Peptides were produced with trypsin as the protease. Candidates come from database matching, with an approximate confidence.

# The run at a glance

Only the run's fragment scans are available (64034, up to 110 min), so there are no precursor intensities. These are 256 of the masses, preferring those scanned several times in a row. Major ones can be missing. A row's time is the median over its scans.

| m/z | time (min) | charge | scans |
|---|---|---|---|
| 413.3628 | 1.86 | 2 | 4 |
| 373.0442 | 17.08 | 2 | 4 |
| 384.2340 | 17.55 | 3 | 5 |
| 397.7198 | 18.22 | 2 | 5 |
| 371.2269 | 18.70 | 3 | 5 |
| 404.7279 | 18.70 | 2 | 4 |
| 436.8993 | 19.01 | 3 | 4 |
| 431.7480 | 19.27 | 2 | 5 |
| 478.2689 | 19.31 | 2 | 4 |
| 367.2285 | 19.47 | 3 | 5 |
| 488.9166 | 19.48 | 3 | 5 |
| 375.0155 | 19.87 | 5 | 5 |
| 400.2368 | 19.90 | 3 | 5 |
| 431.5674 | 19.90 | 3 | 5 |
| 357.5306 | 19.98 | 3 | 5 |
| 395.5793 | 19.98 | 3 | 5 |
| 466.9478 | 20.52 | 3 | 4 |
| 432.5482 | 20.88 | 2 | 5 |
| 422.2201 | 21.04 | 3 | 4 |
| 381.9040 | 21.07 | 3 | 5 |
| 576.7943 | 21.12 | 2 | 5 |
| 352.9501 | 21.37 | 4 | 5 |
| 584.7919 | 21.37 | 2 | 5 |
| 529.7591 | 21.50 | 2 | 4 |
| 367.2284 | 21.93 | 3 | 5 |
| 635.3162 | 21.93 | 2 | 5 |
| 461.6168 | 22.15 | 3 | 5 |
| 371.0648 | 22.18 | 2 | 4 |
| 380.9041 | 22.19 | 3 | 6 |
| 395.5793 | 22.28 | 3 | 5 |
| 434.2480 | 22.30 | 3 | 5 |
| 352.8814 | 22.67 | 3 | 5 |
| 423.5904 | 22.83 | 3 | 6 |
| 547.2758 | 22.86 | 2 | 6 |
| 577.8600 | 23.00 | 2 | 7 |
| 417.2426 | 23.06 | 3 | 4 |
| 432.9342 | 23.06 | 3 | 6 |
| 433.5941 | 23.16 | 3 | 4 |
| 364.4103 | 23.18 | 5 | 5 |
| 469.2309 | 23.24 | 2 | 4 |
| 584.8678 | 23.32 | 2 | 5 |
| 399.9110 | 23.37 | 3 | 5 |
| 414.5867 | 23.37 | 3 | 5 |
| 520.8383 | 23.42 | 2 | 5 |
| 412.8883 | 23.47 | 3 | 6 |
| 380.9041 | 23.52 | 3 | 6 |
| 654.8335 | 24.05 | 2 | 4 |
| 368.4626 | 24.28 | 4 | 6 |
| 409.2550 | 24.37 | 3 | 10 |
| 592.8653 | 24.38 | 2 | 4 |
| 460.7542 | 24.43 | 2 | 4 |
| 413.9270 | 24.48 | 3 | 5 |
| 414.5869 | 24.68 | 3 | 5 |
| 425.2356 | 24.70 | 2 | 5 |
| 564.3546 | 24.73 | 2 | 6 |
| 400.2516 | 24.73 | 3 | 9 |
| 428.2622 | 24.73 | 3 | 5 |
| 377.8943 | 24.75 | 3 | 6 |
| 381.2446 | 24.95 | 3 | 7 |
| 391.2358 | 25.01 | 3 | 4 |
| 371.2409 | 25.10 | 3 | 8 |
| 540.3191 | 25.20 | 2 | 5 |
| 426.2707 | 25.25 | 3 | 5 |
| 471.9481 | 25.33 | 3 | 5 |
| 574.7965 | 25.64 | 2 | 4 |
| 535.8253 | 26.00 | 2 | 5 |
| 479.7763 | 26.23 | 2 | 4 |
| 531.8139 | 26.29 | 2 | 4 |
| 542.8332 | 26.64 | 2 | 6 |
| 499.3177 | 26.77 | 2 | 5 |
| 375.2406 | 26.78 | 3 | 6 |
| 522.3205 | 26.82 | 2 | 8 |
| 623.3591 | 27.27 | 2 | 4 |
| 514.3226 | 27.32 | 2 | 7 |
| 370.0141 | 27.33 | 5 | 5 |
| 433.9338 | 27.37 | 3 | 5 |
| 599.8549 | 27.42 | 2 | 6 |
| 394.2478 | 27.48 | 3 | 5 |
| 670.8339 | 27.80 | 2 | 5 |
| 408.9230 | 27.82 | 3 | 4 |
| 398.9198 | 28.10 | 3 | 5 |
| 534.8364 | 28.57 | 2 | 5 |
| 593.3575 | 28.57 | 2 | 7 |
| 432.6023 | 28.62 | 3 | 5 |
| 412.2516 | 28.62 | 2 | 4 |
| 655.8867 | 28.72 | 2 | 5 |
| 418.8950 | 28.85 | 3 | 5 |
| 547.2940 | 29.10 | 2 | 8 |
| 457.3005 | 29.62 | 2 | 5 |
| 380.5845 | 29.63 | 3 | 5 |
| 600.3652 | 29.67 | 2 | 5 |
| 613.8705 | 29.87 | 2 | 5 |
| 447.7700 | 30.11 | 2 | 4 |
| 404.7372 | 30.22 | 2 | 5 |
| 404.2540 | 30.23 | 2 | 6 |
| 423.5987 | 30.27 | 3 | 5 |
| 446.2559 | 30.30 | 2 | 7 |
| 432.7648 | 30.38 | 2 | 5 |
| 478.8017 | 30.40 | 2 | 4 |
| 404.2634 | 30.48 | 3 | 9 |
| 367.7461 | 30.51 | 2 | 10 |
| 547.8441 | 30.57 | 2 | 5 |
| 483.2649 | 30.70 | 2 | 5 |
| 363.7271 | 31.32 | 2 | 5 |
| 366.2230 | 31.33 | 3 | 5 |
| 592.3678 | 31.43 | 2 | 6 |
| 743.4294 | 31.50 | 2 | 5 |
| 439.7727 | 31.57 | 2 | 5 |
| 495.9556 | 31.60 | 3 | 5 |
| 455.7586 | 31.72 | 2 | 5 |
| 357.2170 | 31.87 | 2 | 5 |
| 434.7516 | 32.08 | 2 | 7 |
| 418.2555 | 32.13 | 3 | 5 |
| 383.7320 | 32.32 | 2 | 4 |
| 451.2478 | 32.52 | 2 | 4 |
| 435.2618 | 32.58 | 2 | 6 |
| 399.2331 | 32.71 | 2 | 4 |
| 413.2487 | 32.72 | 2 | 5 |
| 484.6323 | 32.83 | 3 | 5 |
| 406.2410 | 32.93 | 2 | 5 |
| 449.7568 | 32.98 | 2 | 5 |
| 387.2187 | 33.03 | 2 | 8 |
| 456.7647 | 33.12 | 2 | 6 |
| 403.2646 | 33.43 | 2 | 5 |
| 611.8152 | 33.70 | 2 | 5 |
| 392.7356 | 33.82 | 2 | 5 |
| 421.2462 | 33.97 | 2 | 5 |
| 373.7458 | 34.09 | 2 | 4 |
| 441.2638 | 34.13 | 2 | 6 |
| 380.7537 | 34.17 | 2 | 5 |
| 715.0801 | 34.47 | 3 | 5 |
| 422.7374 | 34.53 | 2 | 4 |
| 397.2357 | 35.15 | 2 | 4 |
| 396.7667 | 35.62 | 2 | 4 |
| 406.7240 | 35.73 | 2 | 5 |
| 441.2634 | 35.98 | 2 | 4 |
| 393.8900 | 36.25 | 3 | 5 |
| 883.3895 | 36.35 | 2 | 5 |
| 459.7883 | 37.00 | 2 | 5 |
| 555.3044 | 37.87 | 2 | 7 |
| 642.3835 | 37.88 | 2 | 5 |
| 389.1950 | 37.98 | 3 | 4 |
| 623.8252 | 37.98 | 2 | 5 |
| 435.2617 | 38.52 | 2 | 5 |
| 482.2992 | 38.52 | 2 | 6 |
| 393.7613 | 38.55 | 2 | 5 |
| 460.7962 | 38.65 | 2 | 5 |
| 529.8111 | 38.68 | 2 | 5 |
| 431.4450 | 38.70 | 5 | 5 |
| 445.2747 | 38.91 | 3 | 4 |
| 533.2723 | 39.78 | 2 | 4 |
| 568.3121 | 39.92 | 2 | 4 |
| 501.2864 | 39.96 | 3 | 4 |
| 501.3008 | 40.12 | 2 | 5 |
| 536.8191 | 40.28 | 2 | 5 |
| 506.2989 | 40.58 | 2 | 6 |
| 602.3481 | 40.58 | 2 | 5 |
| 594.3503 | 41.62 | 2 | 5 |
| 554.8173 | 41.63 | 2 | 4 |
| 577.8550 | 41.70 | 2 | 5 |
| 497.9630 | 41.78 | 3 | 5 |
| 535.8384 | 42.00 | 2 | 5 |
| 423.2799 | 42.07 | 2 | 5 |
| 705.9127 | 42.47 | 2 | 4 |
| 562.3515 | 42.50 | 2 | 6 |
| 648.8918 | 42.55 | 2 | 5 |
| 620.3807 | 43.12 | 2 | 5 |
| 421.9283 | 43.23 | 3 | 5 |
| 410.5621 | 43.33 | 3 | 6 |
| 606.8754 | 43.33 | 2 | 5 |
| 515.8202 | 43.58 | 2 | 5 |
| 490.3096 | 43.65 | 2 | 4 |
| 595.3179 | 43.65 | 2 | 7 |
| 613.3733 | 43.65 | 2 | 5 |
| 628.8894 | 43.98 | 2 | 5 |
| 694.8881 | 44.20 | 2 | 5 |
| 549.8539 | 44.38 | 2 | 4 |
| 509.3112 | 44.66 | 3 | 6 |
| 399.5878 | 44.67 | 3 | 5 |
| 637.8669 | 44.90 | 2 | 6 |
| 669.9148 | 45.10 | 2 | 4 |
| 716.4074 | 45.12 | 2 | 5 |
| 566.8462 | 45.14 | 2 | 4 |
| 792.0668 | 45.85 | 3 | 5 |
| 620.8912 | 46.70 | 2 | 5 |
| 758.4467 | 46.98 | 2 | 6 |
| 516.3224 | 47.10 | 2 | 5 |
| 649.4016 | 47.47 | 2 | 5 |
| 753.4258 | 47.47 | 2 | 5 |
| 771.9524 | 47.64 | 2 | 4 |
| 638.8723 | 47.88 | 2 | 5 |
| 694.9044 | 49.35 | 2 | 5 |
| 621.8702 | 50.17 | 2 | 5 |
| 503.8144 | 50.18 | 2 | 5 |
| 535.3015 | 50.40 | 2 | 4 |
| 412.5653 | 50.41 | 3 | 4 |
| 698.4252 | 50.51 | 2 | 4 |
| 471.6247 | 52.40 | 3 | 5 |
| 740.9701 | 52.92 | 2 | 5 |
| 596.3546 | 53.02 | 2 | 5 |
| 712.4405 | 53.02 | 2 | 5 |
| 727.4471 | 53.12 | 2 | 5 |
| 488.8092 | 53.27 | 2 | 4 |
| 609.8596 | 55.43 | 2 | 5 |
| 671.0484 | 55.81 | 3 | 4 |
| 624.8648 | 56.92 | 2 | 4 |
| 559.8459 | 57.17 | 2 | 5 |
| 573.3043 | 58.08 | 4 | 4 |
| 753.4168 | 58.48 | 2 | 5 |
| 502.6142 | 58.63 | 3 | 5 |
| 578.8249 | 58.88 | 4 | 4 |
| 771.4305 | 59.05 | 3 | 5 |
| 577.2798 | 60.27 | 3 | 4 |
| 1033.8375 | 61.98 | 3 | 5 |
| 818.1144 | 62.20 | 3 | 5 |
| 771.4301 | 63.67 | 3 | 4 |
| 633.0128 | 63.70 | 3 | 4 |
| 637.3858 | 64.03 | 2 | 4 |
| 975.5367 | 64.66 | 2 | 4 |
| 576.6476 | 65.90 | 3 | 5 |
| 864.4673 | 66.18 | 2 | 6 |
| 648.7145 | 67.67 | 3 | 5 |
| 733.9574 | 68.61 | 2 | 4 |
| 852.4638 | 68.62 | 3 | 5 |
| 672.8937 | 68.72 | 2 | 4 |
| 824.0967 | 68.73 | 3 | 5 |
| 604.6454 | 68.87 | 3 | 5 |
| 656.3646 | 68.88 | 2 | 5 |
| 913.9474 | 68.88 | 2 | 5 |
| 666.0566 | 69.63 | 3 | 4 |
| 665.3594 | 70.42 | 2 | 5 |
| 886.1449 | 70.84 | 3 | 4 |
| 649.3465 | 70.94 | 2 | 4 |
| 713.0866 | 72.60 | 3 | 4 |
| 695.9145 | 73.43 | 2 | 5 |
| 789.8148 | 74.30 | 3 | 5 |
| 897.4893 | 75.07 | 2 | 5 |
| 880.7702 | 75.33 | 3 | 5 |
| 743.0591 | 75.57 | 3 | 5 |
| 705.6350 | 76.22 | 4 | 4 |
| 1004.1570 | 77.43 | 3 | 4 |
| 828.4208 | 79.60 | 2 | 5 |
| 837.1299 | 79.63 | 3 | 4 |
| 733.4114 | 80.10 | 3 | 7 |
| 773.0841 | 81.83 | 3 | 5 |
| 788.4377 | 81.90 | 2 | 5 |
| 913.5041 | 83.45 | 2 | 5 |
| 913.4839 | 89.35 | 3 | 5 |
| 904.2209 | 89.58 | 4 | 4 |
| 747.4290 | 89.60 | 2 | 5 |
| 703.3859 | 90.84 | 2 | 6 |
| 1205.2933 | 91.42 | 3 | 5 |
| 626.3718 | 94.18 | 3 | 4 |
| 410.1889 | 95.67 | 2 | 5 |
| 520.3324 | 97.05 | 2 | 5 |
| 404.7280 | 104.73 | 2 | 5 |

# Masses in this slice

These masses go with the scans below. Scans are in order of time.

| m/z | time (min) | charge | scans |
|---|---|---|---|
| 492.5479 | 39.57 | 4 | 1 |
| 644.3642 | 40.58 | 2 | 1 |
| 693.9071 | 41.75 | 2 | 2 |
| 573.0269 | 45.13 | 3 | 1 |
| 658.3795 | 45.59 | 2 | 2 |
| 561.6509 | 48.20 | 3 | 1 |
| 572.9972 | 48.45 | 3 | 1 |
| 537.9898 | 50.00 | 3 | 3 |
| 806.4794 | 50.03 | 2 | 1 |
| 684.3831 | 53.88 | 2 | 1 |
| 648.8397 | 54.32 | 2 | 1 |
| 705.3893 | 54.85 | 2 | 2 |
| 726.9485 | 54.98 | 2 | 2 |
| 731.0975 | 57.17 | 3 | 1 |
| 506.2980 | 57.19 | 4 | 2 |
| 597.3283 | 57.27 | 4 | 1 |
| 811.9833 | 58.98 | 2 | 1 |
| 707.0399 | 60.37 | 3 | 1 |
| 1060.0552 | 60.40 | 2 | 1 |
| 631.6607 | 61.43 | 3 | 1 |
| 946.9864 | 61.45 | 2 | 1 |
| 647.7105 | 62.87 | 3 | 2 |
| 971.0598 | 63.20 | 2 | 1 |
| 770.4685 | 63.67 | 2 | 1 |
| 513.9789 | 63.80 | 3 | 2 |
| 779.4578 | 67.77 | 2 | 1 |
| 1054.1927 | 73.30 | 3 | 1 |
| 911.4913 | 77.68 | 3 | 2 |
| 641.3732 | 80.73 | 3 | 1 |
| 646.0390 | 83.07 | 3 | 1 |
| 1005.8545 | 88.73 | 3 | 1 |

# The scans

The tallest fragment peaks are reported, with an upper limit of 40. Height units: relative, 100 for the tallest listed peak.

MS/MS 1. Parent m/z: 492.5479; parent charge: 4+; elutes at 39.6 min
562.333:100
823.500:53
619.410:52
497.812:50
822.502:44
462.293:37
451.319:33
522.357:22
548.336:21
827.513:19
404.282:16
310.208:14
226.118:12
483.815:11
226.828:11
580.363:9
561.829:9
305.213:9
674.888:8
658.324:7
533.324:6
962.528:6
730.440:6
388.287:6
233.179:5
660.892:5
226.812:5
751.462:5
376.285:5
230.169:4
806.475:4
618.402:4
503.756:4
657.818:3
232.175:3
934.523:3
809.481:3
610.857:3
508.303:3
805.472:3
Annotated peaks: b5^2 562.333 | y3 619.410 | b4^2 497.812 | b3^2 462.293 | y1 451.319 | y2 522.357 | y3^2 310.208 | PQ internal 226.118 | whole tag 305.213 | b7^2 674.888 | y4-NH3 730.440 | b6^2 610.857
First choice: [TMTpro]-EGK[TMTpro]AEPQPAK[TMTpro]
Probability: 99%

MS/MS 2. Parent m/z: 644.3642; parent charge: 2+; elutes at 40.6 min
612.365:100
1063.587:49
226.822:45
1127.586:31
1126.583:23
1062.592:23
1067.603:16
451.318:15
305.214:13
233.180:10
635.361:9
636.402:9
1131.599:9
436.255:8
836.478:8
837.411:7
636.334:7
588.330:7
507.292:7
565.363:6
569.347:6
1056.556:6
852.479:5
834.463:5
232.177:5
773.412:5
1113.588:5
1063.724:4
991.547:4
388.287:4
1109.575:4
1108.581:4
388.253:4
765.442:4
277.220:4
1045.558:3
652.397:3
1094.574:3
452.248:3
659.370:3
Annotated peaks: none made
First choice: none found

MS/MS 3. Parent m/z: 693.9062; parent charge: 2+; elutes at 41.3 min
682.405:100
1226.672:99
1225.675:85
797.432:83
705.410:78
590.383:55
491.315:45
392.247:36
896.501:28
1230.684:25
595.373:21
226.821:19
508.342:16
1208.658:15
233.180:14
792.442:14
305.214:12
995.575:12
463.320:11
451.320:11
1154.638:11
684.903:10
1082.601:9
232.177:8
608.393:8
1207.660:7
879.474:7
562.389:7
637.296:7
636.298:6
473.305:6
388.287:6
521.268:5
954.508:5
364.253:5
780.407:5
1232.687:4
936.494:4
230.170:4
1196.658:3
Annotated peaks: y4 682.405 | y5 797.432 | b4 705.410 | b3 590.383 | b2 491.315 | b1 392.247 | y6 896.501 | y3 595.373 | y2 508.342 | b5 792.442 | whole tag 305.214 | y7 995.575 | a2 463.320 | y1 451.320 | p-H2O^2 684.903 | b6 879.474 | a3 562.389 | b2-H2O 473.305 | a1 364.253 | y5-NH3 780.407 | b7 936.494
First choice: [TMTpro]-SVVN[Deamidated]SSGK[TMTpro]
Probability: 99%

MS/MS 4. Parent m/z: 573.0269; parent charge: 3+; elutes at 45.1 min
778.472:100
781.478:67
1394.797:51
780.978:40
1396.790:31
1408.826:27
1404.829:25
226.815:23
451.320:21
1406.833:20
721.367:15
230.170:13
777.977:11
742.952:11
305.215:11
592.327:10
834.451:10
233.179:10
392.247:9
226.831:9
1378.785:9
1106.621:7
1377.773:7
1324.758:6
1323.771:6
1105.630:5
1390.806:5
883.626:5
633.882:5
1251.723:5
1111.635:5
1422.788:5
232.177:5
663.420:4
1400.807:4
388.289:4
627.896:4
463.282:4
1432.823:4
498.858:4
Annotated peaks: y1 451.320 | b4 721.367 | whole tag 305.215 | b3 592.327 | b5 834.451 | b1 392.247 | y2 883.626 | b6^2 633.882 | y6^2 663.420 | y5^2 627.896 | b2 463.282 | y3^2 498.858
First choice: [TMTpro]-SAEEIK[TMTpro]K[TMTpro]
Probability: 55%
Runners-up: [TMTpro]-SAEELK[TMTpro]K[TMTpro] (confidence 30%)

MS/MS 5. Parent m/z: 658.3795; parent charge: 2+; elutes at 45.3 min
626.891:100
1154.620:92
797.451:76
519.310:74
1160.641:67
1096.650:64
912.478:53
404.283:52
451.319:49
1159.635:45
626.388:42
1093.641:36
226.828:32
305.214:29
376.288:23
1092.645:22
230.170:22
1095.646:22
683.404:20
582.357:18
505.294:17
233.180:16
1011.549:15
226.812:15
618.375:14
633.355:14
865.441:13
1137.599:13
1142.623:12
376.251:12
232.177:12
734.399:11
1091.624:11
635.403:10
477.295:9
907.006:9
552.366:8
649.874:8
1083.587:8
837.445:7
Annotated peaks: y5 797.451 | b2 519.310 | y6 912.478 | b1 404.283 | y1 451.319 | whole tag 305.214 | a1 376.288 | y3 683.404 | b4 633.355 | b6 865.441 | y2 552.366 | a6 837.445
First choice: [TMTpro]-VDGGMTK[TMTpro]
Probability: 98%

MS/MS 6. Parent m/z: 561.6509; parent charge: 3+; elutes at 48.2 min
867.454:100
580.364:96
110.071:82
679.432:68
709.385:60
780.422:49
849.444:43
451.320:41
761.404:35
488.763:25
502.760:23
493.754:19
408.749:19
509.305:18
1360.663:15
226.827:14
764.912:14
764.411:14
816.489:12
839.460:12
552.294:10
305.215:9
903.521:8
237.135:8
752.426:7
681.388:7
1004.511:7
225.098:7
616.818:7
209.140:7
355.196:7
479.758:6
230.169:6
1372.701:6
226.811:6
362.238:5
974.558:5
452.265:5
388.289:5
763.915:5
Annotated peaks: b6 867.454 | y2 580.364 | Imm-H 110.071 | y3 679.432 | b4 709.385 | b5 780.422 | b6-H2O 849.444 | y1 451.320 | b7^2 502.760 | b7-H2O^2 493.754 | y4^2 408.749 | b2 509.305 | y4 816.489 | a6 839.460 | b8^2 552.294 | whole tag 305.215 | y5 903.521 | HV internal 237.135 | a5 752.426 | a4 681.388 | b7 1004.511 | SH internal 225.098 | b9^2 616.818 | HV-CO internal 209.140 | b1 362.238 | y6 974.558 | y5^2 452.265
First choice: [TMTpro]-GFAEASHVEK[TMTpro]
Probability: 99%

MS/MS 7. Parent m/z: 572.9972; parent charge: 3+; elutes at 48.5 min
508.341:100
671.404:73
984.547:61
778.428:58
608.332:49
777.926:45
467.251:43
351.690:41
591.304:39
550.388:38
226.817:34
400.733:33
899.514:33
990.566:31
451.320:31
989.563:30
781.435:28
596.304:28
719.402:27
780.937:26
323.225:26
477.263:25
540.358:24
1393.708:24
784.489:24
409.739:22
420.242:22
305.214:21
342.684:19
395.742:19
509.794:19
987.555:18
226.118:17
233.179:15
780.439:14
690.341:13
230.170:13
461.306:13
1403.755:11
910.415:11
Annotated peaks: y2 508.341 | y3 671.404 | b6^2 467.251 | b4-NH3^2 351.690 | b5-H2O^2 400.733 | y5 899.514 | y1 451.320 | b4 719.402 | y4 784.489 | b5^2 409.739 | whole tag 305.214
First choice: DGNK[TMTpro]VDLYGK[TMTpro]
Probability: 99%

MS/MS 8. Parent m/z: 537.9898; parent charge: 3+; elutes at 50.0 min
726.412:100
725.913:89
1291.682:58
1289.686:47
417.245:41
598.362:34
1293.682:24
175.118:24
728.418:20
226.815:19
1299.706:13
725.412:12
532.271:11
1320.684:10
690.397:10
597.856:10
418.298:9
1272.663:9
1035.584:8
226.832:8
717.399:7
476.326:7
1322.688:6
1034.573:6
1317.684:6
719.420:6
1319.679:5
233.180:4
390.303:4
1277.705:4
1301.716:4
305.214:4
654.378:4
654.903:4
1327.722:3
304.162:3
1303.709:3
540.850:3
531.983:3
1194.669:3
Annotated peaks: y3 417.245 | b5^2 598.362 | y1 175.118 | y4 532.271 | b1 418.298 | b3^2 476.326 | b7^2 719.420 | a1 390.303 | whole tag 305.214 | b6^2 654.903 | y2 304.162 | b4^2 540.850 | p-H2O^3 531.983 | y7 1194.669
First choice: [TMTpro]-ITK[TMTpro]EDIER
Probability: 99%

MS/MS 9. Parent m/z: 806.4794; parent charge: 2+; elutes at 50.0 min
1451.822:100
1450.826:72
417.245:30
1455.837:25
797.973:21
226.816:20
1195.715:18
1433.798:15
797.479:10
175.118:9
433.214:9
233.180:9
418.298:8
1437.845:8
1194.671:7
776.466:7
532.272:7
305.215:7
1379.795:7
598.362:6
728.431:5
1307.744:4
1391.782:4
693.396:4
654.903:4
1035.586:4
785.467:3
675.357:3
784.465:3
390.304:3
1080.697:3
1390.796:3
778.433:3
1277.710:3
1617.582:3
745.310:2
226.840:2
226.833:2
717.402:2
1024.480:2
The same neutral mass as scan 8, in a different charge state and at about the same time. Recurring here: that scan's b1, b5^2, b6^2, y1, y3, y4 and y7.
Annotated peaks: y3 417.245 | p-NH3^2 797.973 | b5 1195.715 | p-H2O^2 797.479 | y1 175.118 | b1 418.298 | b7 1437.845 | y7 1194.671 | y4 532.272 | whole tag 305.215 | b5^2 598.362 | b6^2 654.903 | a1 390.304 | b4 1080.697
First choice: [TMTpro]-ITK[TMTpro]EDIER
Probability: 98%

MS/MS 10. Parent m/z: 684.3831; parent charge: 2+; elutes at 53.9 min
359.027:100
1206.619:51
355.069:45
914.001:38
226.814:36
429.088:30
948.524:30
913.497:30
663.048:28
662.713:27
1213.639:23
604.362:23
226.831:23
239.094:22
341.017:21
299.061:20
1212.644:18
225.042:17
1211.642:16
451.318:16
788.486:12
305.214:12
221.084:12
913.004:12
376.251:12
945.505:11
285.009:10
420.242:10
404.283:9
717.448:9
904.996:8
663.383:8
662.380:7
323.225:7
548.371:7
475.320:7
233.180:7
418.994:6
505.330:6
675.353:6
Annotated peaks: y8 948.524 | b3 604.362 | b5 788.486 | whole tag 305.214 | b1 420.242 | b4 717.448 | a2 505.330
First choice: [TMTpro]-DIAIAYNQR
Probability: 65%

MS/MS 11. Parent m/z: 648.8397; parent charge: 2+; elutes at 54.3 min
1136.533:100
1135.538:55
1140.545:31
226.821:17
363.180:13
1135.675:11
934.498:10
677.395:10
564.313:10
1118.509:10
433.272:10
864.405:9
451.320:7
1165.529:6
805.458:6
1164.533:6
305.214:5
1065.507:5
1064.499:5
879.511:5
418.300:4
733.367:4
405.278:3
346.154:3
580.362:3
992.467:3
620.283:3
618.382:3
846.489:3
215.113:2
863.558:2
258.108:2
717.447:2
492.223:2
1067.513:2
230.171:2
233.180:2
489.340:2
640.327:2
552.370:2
Annotated peaks: y3 363.180 | b5 934.498 | b3 677.395 | b2 564.313 | b1 433.272 | y7 864.405 | b4 805.458 | whole tag 305.214 | y6 733.367 | a1 405.278 | y3-NH3 346.154 | y5 620.283 | y2-NH3 215.113 | y4 492.223 | p-NH3^2 640.327
First choice: [TMTpro]-QMLQEMGR
Probability: 99%

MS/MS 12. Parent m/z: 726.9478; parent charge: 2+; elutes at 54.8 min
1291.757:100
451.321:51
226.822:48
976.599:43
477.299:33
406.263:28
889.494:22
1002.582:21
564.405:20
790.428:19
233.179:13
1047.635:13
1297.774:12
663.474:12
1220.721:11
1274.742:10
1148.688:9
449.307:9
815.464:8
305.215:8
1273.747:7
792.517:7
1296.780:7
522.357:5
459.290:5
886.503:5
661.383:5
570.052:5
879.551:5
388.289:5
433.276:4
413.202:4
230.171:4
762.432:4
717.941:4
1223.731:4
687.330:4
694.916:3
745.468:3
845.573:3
Annotated peaks: y1 451.321 | y6 976.599 | b2 477.299 | b1 406.263 | b6 889.494 | b7 1002.582 | y2 564.405 | b5 790.428 | y7 1047.635 | y3 663.474 | a2 449.307 | whole tag 305.215 | y4 792.517 | b2-H2O 459.290 | b4 661.383 | y5 879.551 | PSQ[Deamidated]V internal 413.202 | a5 762.432 | p-H2O^2 717.941
First choice: [TMTpro]-TAPSQ[Deamidated]VLK[TMTpro]
Probability: 99%

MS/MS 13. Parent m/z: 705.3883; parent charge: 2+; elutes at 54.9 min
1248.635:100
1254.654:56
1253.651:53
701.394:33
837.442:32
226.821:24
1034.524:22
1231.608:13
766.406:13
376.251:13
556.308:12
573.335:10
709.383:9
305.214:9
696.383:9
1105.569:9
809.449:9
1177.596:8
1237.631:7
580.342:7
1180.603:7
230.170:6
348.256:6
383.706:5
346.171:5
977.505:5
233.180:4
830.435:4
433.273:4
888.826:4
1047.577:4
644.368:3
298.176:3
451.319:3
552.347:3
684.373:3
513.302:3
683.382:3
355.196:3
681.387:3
Annotated peaks: y7 701.394 | b6 837.442 | y10 1034.524 | b5 766.406 | b1 376.251 | y5-NH3 556.308 | y5 573.335 | b4 709.383 | whole tag 305.214 | p-H2O^2 696.383 | a6 809.449 | b3 580.342 | a1 348.256 | y3-NH3 346.171 | y9 977.505 | y8 830.435 | b2 433.273 | b8 1047.577 | y6 644.368 | PLS internal 298.176 | a3 552.347 | y7-NH3 684.373 | y7-H2O 683.382 | a4 681.387
First choice: [TMTpro]-AGFEGAPLSTR
Probability: 99%

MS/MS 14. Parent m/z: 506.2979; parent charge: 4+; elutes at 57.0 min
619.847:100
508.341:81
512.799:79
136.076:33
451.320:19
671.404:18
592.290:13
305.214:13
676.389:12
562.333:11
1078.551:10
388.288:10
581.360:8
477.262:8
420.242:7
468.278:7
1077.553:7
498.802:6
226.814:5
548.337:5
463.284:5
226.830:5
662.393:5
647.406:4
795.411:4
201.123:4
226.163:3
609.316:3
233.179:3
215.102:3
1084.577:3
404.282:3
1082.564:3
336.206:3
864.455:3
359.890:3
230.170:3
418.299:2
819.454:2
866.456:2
Relative to scan 7, this peptide measures about 305.19 Da heavier. Recurring here: scan 7's y1, y2 and y3. Moved by the same mass, divided by the ion's charge: scan 7's b5^2 to 562.333, b6^2 to 619.847.
Annotated peaks: b6^2 619.847 | y2 508.341 | b4^2 512.799 | Imm-Y 136.076 | y1 451.320 | y3 671.404 | b3 592.290 | whole tag 305.214 | b7^2 676.389 | b5^2 562.333 | b2 477.262 | b1 420.242 | N[Deamidated]K[TMTpro] internal 548.337 | N[Deamidated]K[TMTpro]V internal 647.406 | y1^2 226.163 | VD internal 215.102 | y3^2 336.206
First choice: [TMTpro]-DGN[Deamidated]K[TMTpro]VDLYGK[TMTpro]
Probability: 99%

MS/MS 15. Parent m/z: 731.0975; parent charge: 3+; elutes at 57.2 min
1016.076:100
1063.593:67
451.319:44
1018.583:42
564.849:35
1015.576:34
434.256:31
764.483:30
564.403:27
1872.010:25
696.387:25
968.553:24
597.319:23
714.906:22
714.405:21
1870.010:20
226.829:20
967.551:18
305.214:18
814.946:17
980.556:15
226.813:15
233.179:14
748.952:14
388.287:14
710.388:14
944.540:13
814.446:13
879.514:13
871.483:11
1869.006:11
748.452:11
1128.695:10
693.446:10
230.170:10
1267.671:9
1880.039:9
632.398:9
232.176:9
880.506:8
Annotated peaks: y7 1063.593 | y1 451.319 | b4^2 564.849 | b1 434.256 | y4 764.483 | y2 564.403 | b3 696.387 | b2 597.319 | b7^2 iso1 714.906 | b7^2 714.405 | whole tag 305.214 | b9^2 iso1 814.946 | y8^2 iso1 748.952 | b9^2 814.446 | y5 879.514 | y8^2 748.452 | b4 1128.695 | y3 693.446
First choice: [TMTpro]-EYVK[TMTpro]PSDAELK[TMTpro]
Probability: 99%

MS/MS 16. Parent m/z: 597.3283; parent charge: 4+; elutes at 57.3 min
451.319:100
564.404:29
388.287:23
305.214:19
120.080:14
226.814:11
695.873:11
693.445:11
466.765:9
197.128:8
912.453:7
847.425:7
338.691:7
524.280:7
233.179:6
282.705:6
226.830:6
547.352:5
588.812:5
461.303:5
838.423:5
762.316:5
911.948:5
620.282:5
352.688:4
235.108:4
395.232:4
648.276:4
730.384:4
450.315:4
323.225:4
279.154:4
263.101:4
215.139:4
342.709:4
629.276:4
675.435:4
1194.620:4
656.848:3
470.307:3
Annotated peaks: y1 451.319 | y2 564.404 | whole tag 305.214 | Imm-F 120.080 | b9^2 695.873 | y3 693.445 | PV internal 197.128 | b13^2 iso1 912.453 | b12^2 847.425 | y2^2 282.705 | NK[TMTpro] internal 547.352 | b7-H2O^2 588.812 | b12-H2O^2 838.423 | b6 762.316 | b13^2 911.948 | a5 620.282 | a2 235.108 | b5 648.276 | b10-H2O^2 730.384 | b2 263.101 | PVSSEE internal 629.276 | y3-H2O 675.435 | b7 1194.620
First choice: FDFTHNK[TMTpro]PVSSEEIK[TMTpro]
Probability: 99%

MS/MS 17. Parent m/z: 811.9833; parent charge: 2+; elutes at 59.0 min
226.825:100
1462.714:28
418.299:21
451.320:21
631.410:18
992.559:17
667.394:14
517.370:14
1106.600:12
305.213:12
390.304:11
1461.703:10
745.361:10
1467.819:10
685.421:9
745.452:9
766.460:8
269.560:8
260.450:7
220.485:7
Annotated peaks: b1 418.299 | y1 451.320 | b3 631.410 | y6 992.559 | y3 667.394 | b2 517.370 | y7 1106.600 | whole tag 305.213 | a1 390.304 | y4 766.460
First choice: [TMTpro]-IVNPEVTDK[TMTpro]
Probability: 99%

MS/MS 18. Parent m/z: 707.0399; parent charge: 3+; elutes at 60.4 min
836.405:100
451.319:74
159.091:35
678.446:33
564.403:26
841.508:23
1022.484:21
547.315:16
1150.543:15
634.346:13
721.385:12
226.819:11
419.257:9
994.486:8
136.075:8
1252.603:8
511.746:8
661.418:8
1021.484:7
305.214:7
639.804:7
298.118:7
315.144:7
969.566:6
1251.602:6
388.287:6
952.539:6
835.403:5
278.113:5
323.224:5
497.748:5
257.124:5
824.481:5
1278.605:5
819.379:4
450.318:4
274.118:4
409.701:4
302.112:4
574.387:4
Annotated peaks: b5 836.405 | y1 451.319 | Imm-W 159.091 | y3 678.446 | y2 564.403 | y4 841.508 | b6 1022.484 | b2 547.315 | b7 1150.543 | b3 634.346 | b4 721.385 | b1 419.257 | a6 994.486 | Imm-Y 136.075 | y3-NH3 661.418 | whole tag 305.214 | WQ internal 315.144 | y5 969.566 | y5-NH3 952.539 | YN internal 278.113 | QQ internal 257.124 | y4-NH3 824.481 | b8 1278.605 | b5-NH3 819.379 | DW-CO internal 274.118 | DW internal 302.112
First choice: [TMTpro]-NQSSDWQQYNIK[TMTpro]
Probability: 99%

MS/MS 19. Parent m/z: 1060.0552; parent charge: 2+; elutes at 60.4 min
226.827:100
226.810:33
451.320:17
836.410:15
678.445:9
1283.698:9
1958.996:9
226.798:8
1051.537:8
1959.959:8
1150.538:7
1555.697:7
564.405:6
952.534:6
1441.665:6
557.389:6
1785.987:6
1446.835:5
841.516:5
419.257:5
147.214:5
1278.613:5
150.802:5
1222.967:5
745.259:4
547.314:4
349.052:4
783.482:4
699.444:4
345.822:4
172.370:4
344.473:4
The same neutral mass as scan 18, at another charge and at about the same time. Recurring here: scan 18's b2, b5, b7, b8, y1, y2, y3 and y4.
Annotated peaks: y1 451.320 | b5 836.410 | y3 678.445 | y7 1283.698 | p-NH3^2 1051.537 | b7 1150.538 | b10 1555.697 | y2 564.405 | y5-NH3 952.534 | b9 1441.665 | y4 841.516 | b1 419.257 | b8 1278.613 | b2 547.314
First choice: [TMTpro]-NQSSDWQQYNIK[TMTpro]
Probability: 99%

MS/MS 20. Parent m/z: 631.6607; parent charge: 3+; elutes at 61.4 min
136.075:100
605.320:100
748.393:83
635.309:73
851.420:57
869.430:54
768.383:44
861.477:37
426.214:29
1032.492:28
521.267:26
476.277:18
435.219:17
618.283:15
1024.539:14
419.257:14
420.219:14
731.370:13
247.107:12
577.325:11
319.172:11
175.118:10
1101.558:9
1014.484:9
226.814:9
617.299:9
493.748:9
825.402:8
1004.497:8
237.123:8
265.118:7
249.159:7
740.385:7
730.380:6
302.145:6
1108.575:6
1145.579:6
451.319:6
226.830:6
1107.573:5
Annotated peaks: Imm-Y 136.075 | b3 605.320 | y7 748.393 | y6 635.309 | b5-H2O 851.420 | b5 869.430 | b4 768.383 | y8 861.477 | b6 1032.492 | y5 521.267 | b2 476.277 | y6-NH3 618.283 | y9 1024.539 | b1 419.257 | y4 420.219 | y7-NH3 731.370 | YT-H2O internal 247.107 | a3 577.325 | y3 319.172 | y1 175.118 | b6-H2O 1014.484 | y6-H2O 617.299 | a6 1004.497 | YT-CO internal 237.123 | YT internal 265.118 | a4 740.385 | y7-H2O 730.380 | y3-NH3 302.145 | y10-H2O iso1 1108.575 | b7 1145.579 | y10-H2O 1107.573
First choice: [TMTpro]-NGEYTYIINTTSGR
Probability: 99%

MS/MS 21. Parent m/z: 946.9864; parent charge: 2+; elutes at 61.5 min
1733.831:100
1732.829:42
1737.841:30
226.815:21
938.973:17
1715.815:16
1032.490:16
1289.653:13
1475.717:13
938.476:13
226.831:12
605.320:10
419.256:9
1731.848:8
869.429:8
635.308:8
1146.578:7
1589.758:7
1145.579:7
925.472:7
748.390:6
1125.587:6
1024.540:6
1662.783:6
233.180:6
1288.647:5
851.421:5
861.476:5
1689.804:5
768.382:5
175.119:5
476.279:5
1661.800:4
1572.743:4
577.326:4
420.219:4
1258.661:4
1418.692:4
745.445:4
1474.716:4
Same neutral mass as scan 20, in a different charge state and at about the same time. Shared peaks include that scan's b6, b7, y1, y4, y6, y7, y8 and y9.
Annotated peaks: p-NH3^2 iso1 938.973 | b6 1032.490 | p-NH3^2 938.476 | b3 605.320 | b1 419.256 | b5 869.429 | y6 635.308 | b7 iso1 1146.578 | b7 1145.579 | y7 748.390 | y10 1125.587 | y9 1024.540 | y11 1288.647 | b5-H2O 851.421 | y8 861.476 | b4 768.382 | y1 175.119 | b2 476.279 | a3 577.326 | y4 420.219 | b8 1258.661 | y13 1474.716
First choice: [TMTpro]-NGEYTYIINTTSGR
Probability: 99%

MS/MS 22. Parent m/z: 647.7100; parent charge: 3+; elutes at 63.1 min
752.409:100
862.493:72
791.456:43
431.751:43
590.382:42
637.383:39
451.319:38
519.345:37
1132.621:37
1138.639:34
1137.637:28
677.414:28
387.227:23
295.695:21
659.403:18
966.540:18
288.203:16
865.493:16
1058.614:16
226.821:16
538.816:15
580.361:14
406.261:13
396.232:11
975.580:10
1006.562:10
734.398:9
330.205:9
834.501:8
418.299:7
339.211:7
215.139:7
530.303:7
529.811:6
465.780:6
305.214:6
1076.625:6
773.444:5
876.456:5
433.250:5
Annotated peaks: y4 752.409 | b6 862.493 | b5 791.456 | b3 590.382 | y3 637.383 | y1 451.319 | b2 519.345 | b4 677.414 | b4-H2O 659.403 | y6 966.540 | y5 865.493 | b8-H2O 1058.614 | y2 580.361 | b1 406.261 | b7 975.580 | y4-H2O 734.398 | a6 834.501 | IT internal 215.139 | whole tag 305.214 | b8 1076.625 | b5-H2O 773.444 | y5^2 433.250
First choice: [TMTpro]-TIASNAITIN[Deamidated]GEK[TMTpro]
Probability: 99%

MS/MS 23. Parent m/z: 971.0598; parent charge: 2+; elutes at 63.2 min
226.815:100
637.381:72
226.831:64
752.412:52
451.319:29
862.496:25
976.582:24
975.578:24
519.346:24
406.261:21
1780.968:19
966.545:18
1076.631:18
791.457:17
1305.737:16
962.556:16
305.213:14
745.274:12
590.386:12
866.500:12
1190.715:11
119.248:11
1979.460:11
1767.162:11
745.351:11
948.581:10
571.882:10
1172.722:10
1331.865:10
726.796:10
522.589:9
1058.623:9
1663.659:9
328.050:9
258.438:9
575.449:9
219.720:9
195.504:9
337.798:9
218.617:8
Same neutral mass as scan 22, in a different charge state and at about the same time. Shared peaks include that scan's b5, b6, b7, b8, y1, y3, y4 and y6.
Annotated peaks: y3 637.381 | y4 752.412 | y1 451.319 | b6 862.496 | b7 iso1 976.582 | b7 975.578 | b2 519.346 | b1 406.261 | y6 966.545 | b8 1076.631 | b5 791.457 | p-NH3^2 962.556 | whole tag 305.213 | b3 590.386 | b8-H2O 1058.623
First choice: [TMTpro]-TIASNAITIN[Deamidated]GEK[TMTpro]
Probability: 90%

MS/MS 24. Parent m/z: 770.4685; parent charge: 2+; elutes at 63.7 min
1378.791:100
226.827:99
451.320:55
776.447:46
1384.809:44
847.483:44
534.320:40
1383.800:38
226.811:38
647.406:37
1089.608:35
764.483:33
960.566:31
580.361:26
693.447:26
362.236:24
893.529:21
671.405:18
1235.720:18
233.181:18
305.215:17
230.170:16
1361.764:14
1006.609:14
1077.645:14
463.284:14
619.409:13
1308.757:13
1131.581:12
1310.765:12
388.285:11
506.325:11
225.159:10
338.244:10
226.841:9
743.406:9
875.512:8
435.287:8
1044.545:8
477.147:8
Annotated peaks: y1 451.320 | b5 776.447 | b6 847.483 | b3 534.320 | b4 647.406 | b8 1089.608 | y4 764.483 | b7 960.566 | y2 580.361 | y3 693.447 | b1 362.236 | y5 893.529 | whole tag 305.215 | y6 1006.609 | y7 1077.645 | b2 463.284 | a4 619.409 | a3 506.325 | y5-H2O 875.512 | a2 435.287
First choice: [TMTpro]-GTAIEALEK[TMTpro]
Probability: 99%

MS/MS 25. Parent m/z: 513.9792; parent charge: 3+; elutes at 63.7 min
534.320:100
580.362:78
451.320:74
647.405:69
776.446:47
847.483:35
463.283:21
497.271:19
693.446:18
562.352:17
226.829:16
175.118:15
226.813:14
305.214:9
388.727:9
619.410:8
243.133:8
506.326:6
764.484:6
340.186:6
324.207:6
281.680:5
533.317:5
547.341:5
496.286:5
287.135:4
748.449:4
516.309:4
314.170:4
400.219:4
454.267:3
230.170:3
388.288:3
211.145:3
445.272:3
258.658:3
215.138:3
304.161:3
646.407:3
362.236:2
Same neutral mass as scan 24, in a different charge state and at about the same time. Recurring here: scan 24's b3, b4, b5, b6, y1, y2, y3 and y4.
Annotated peaks: b3 534.320 | y2 580.362 | y1 451.320 | b4 647.405 | b5 776.446 | b6 847.483 | b2 463.283 | y3 693.446 | y2-H2O 562.352 | whole tag 305.214 | a4 619.410 | IE internal 243.133 | a3 506.326 | y4 764.484 | y2-H2O^2 281.680 | a5 748.449 | b3-H2O 516.309 | AIE internal 314.170 | b2-H2O 445.272 | IE-CO internal 215.138 | b1 362.236
First choice: [TMTpro]-GTAIEALEK[TMTpro]
Probability: 99%

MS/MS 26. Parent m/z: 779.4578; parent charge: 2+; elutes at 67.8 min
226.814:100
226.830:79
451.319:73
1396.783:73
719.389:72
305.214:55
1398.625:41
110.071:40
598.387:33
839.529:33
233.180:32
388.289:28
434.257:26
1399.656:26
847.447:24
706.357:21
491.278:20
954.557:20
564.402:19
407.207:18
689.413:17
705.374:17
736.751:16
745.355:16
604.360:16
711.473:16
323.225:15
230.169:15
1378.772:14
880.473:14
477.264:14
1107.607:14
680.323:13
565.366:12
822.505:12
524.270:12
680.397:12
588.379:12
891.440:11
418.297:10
Annotated peaks: y1 451.319 | b4 719.389 | whole tag 305.214 | y2 598.387 | y4 839.529 | b1 434.257 | b5 847.447 | b2 491.278 | y5 954.557 | b3 604.360 | y3 711.473 | b7 1107.607 | y4-NH3 822.505
First choice: [TMTpro]-EGLN[Deamidated]QIFK[TMTpro]
Probability: 50%
Runners-up: [TMTpro]-EGLN[Deamidated]QLFK[TMTpro] (confidence 50%)

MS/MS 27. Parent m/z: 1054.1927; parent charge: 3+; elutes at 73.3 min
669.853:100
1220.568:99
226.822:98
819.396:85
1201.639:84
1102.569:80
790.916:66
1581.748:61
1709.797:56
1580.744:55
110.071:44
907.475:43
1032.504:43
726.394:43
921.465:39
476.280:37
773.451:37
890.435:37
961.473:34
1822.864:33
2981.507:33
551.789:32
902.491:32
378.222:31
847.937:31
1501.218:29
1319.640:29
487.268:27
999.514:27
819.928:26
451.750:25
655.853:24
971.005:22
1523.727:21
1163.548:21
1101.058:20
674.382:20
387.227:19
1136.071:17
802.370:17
Annotated peaks: b10^2 669.853 | y14 1220.568 | y9 819.396 | b9 1201.639 | b8 1102.569 | b12^2 790.916 | y18 iso1 1581.748 | y19 1709.797 | y18 1580.744 | Imm-H 110.071 | y12 1032.504 | b11^2 726.394 | b15^2 921.465 | b2 476.280 | b5 773.451 | y10 890.435 | y11 961.473 | y20 1822.864 | b6 902.491 | b14^2 847.937 | y15 1319.640 | b17^2 999.514 | b16^2 971.005 | y17 1523.727 | y13 1163.548 | b4 674.382 | b20^2 1136.071 | y9-NH3 802.370
First choice: [TMTpro]-GNPTVEAEVHLEGGFVGMAAAPSGASTGSR
Probability: 99%

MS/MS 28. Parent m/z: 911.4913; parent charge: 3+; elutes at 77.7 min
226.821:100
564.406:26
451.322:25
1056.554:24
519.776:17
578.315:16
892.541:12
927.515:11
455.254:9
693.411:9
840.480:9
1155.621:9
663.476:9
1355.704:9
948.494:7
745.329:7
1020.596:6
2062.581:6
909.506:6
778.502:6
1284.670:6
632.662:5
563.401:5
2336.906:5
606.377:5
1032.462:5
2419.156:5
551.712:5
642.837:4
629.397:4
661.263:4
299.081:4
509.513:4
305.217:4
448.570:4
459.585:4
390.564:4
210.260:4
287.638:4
Annotated peaks: y2 564.406 | y1 451.322 | b7 1056.554 | y5 892.541 | b6 927.515 | b4 693.411 | b5 840.480 | b8 1155.621 | y3 663.476 | b10 1355.704 | y6 1020.596 | b6-H2O 909.506 | y4 778.502 | b9 1284.670 | b3 606.377 | whole tag 305.217
First choice: [TMTpro]-ISTSFSEVEASAAQQNDVLK[TMTpro]
Probability: 99%

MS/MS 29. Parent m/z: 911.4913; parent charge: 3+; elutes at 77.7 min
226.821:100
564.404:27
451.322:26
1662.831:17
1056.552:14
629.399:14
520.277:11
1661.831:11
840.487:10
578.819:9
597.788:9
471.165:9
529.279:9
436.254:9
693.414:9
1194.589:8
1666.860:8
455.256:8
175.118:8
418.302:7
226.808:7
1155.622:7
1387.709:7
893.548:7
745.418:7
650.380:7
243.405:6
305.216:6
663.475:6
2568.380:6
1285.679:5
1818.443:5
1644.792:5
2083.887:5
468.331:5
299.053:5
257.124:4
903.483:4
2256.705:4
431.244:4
Same precursor as scan 28 and at about the same time. Shared peaks include that scan's b4, b5, b7, b8, y1, y2 and y3.
Annotated peaks: y2 564.404 | y1 451.322 | b7 1056.552 | b5 840.487 | b4 693.414 | b1 418.302 | b8 1155.622 | whole tag 305.216 | y3 663.475 | y14^2 903.483
First choice: [TMTpro]-ISTSFSEVEASAAQQNDVLK[TMTpro]
Probability: 90%

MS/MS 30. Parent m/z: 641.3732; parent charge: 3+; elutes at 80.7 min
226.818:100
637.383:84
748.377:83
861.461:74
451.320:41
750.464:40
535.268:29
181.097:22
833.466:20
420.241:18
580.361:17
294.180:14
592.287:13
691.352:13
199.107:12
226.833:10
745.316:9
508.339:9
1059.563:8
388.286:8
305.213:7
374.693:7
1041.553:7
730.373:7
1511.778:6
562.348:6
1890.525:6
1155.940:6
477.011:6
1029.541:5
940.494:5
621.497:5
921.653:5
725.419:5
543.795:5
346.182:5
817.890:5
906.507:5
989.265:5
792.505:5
Annotated peaks: y3 637.383 | b5 748.377 | b6 861.461 | y1 451.320 | y4 750.464 | b2 535.268 | PT-H2O internal 181.097 | a6 833.466 | b1 420.241 | y2 580.361 | b3 592.287 | b4 691.352 | PT internal 199.107 | b8 1059.563 | whole tag 305.213 | b8-H2O 1041.553 | b5-H2O 730.373 | y2-H2O 562.348
First choice: [TMTpro]-DN[Deamidated]GVGIPTILGEK[TMTpro]
Probability: 99%

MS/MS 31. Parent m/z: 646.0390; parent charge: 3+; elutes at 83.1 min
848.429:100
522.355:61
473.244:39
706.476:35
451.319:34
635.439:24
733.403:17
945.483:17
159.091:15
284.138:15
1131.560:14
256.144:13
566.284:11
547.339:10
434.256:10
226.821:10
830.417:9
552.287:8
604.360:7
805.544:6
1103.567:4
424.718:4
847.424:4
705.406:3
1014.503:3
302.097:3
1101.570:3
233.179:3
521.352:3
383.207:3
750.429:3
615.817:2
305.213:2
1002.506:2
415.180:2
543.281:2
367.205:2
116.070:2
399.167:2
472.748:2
Annotated peaks: b5 848.429 | y2 522.355 | y4 706.476 | y1 451.319 | y3 635.439 | b4 733.403 | b6 945.483 | Imm-W 159.091 | PW internal 284.138 | b7 1131.560 | PW-CO internal 256.144 | b2 547.339 | b1 434.256 | b5-H2O 830.417 | b3 604.360 | y5 805.544 | a7 1103.567 | a4 705.406 | GED internal 302.097 | PWV internal 383.207 | whole tag 305.213 | LGED internal 415.180 | DPW internal 399.167
First choice: [TMTpro]-Q[Deamidated]LGEDPWVAIAK[TMTpro]
Probability: 99%

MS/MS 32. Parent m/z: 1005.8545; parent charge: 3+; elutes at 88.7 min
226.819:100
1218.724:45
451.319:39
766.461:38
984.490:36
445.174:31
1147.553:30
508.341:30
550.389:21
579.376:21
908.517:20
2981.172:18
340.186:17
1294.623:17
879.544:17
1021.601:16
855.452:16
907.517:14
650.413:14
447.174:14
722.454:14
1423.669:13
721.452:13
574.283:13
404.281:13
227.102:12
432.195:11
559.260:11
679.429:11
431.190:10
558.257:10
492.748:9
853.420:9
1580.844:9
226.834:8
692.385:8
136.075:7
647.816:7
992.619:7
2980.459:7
Annotated peaks: y8 1218.724 | y1 451.319 | y4 766.461 | b7 984.490 | b8 1147.553 | y2 550.389 | LPE internal 340.186 | b9 1294.623 | y5 879.544 | b6 855.452 | b10 1423.669 | b1 404.281 | PE internal 227.102 | y3 679.429 | b5 692.385 | Imm-Y 136.075 | y6 992.619
First choice: [TMTpro]-VSGGSYEYFEGM[Oxidation]GLPELISEVK[TMTpro]
Probability: 99%

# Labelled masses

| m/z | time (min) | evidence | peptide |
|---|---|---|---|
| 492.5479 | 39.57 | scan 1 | [TMTpro]-EGK[TMTpro]AEPQPAK[TMTpro] |
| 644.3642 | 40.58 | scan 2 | unassigned |
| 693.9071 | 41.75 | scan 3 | [TMTpro]-SVVN[Deamidated]SSGK[TMTpro] |
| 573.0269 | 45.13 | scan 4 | [TMTpro]-SAEEIK[TMTpro]K[TMTpro] (I or L uncertain) |
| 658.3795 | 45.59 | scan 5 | [TMTpro]-VDGGMTK[TMTpro] |
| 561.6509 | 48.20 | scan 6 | [TMTpro]-GFAEASHVEK[TMTpro] |
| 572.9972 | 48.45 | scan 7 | DGNK[TMTpro]VDLYGK[TMTpro] |
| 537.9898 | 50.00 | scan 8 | [TMTpro]-ITK[TMTpro]EDIER |
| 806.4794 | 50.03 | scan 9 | [TMTpro]-ITK[TMTpro]EDIER |
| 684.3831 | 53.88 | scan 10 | [TMTpro]-DIAIAYNQR (uncertain) |
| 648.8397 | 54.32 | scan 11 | [TMTpro]-QMLQEMGR |
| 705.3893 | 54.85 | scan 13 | [TMTpro]-AGFEGAPLSTR |
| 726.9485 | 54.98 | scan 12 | [TMTpro]-TAPSQ[Deamidated]VLK[TMTpro] |
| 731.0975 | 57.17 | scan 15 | [TMTpro]-EYVK[TMTpro]PSDAELK[TMTpro] |
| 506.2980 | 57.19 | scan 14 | [TMTpro]-DGN[Deamidated]K[TMTpro]VDLYGK[TMTpro] |
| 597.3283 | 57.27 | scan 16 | FDFTHNK[TMTpro]PVSSEEIK[TMTpro] |
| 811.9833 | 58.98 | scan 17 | [TMTpro]-IVNPEVTDK[TMTpro] |
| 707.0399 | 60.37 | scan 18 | [TMTpro]-NQSSDWQQYNIK[TMTpro] |
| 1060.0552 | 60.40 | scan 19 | [TMTpro]-NQSSDWQQYNIK[TMTpro] |
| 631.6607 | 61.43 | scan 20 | [TMTpro]-NGEYTYIINTTSGR |
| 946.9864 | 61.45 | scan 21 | [TMTpro]-NGEYTYIINTTSGR |
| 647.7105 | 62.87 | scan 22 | [TMTpro]-TIASNAITIN[Deamidated]GEK[TMTpro] |
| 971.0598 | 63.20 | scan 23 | [TMTpro]-TIASNAITIN[Deamidated]GEK[TMTpro] |
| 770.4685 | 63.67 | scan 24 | [TMTpro]-GTAIEALEK[TMTpro] |
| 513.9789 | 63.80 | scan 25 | [TMTpro]-GTAIEALEK[TMTpro] |
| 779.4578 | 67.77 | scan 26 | [TMTpro]-EGLN[Deamidated]QIFK[TMTpro] (I or L uncertain) |
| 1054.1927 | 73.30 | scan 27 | [TMTpro]-GNPTVEAEVHLEGGFVGMAAAPSGASTGSR |
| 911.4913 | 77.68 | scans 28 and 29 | [TMTpro]-ISTSFSEVEASAAQQNDVLK[TMTpro] |
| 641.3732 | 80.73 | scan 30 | [TMTpro]-DN[Deamidated]GVGIPTILGEK[TMTpro] |
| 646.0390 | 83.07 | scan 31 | [TMTpro]-Q[Deamidated]LGEDPWVAIAK[TMTpro] |
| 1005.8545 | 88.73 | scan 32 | [TMTpro]-VSGGSYEYFEGM[Oxidation]GLPELISEVK[TMTpro] |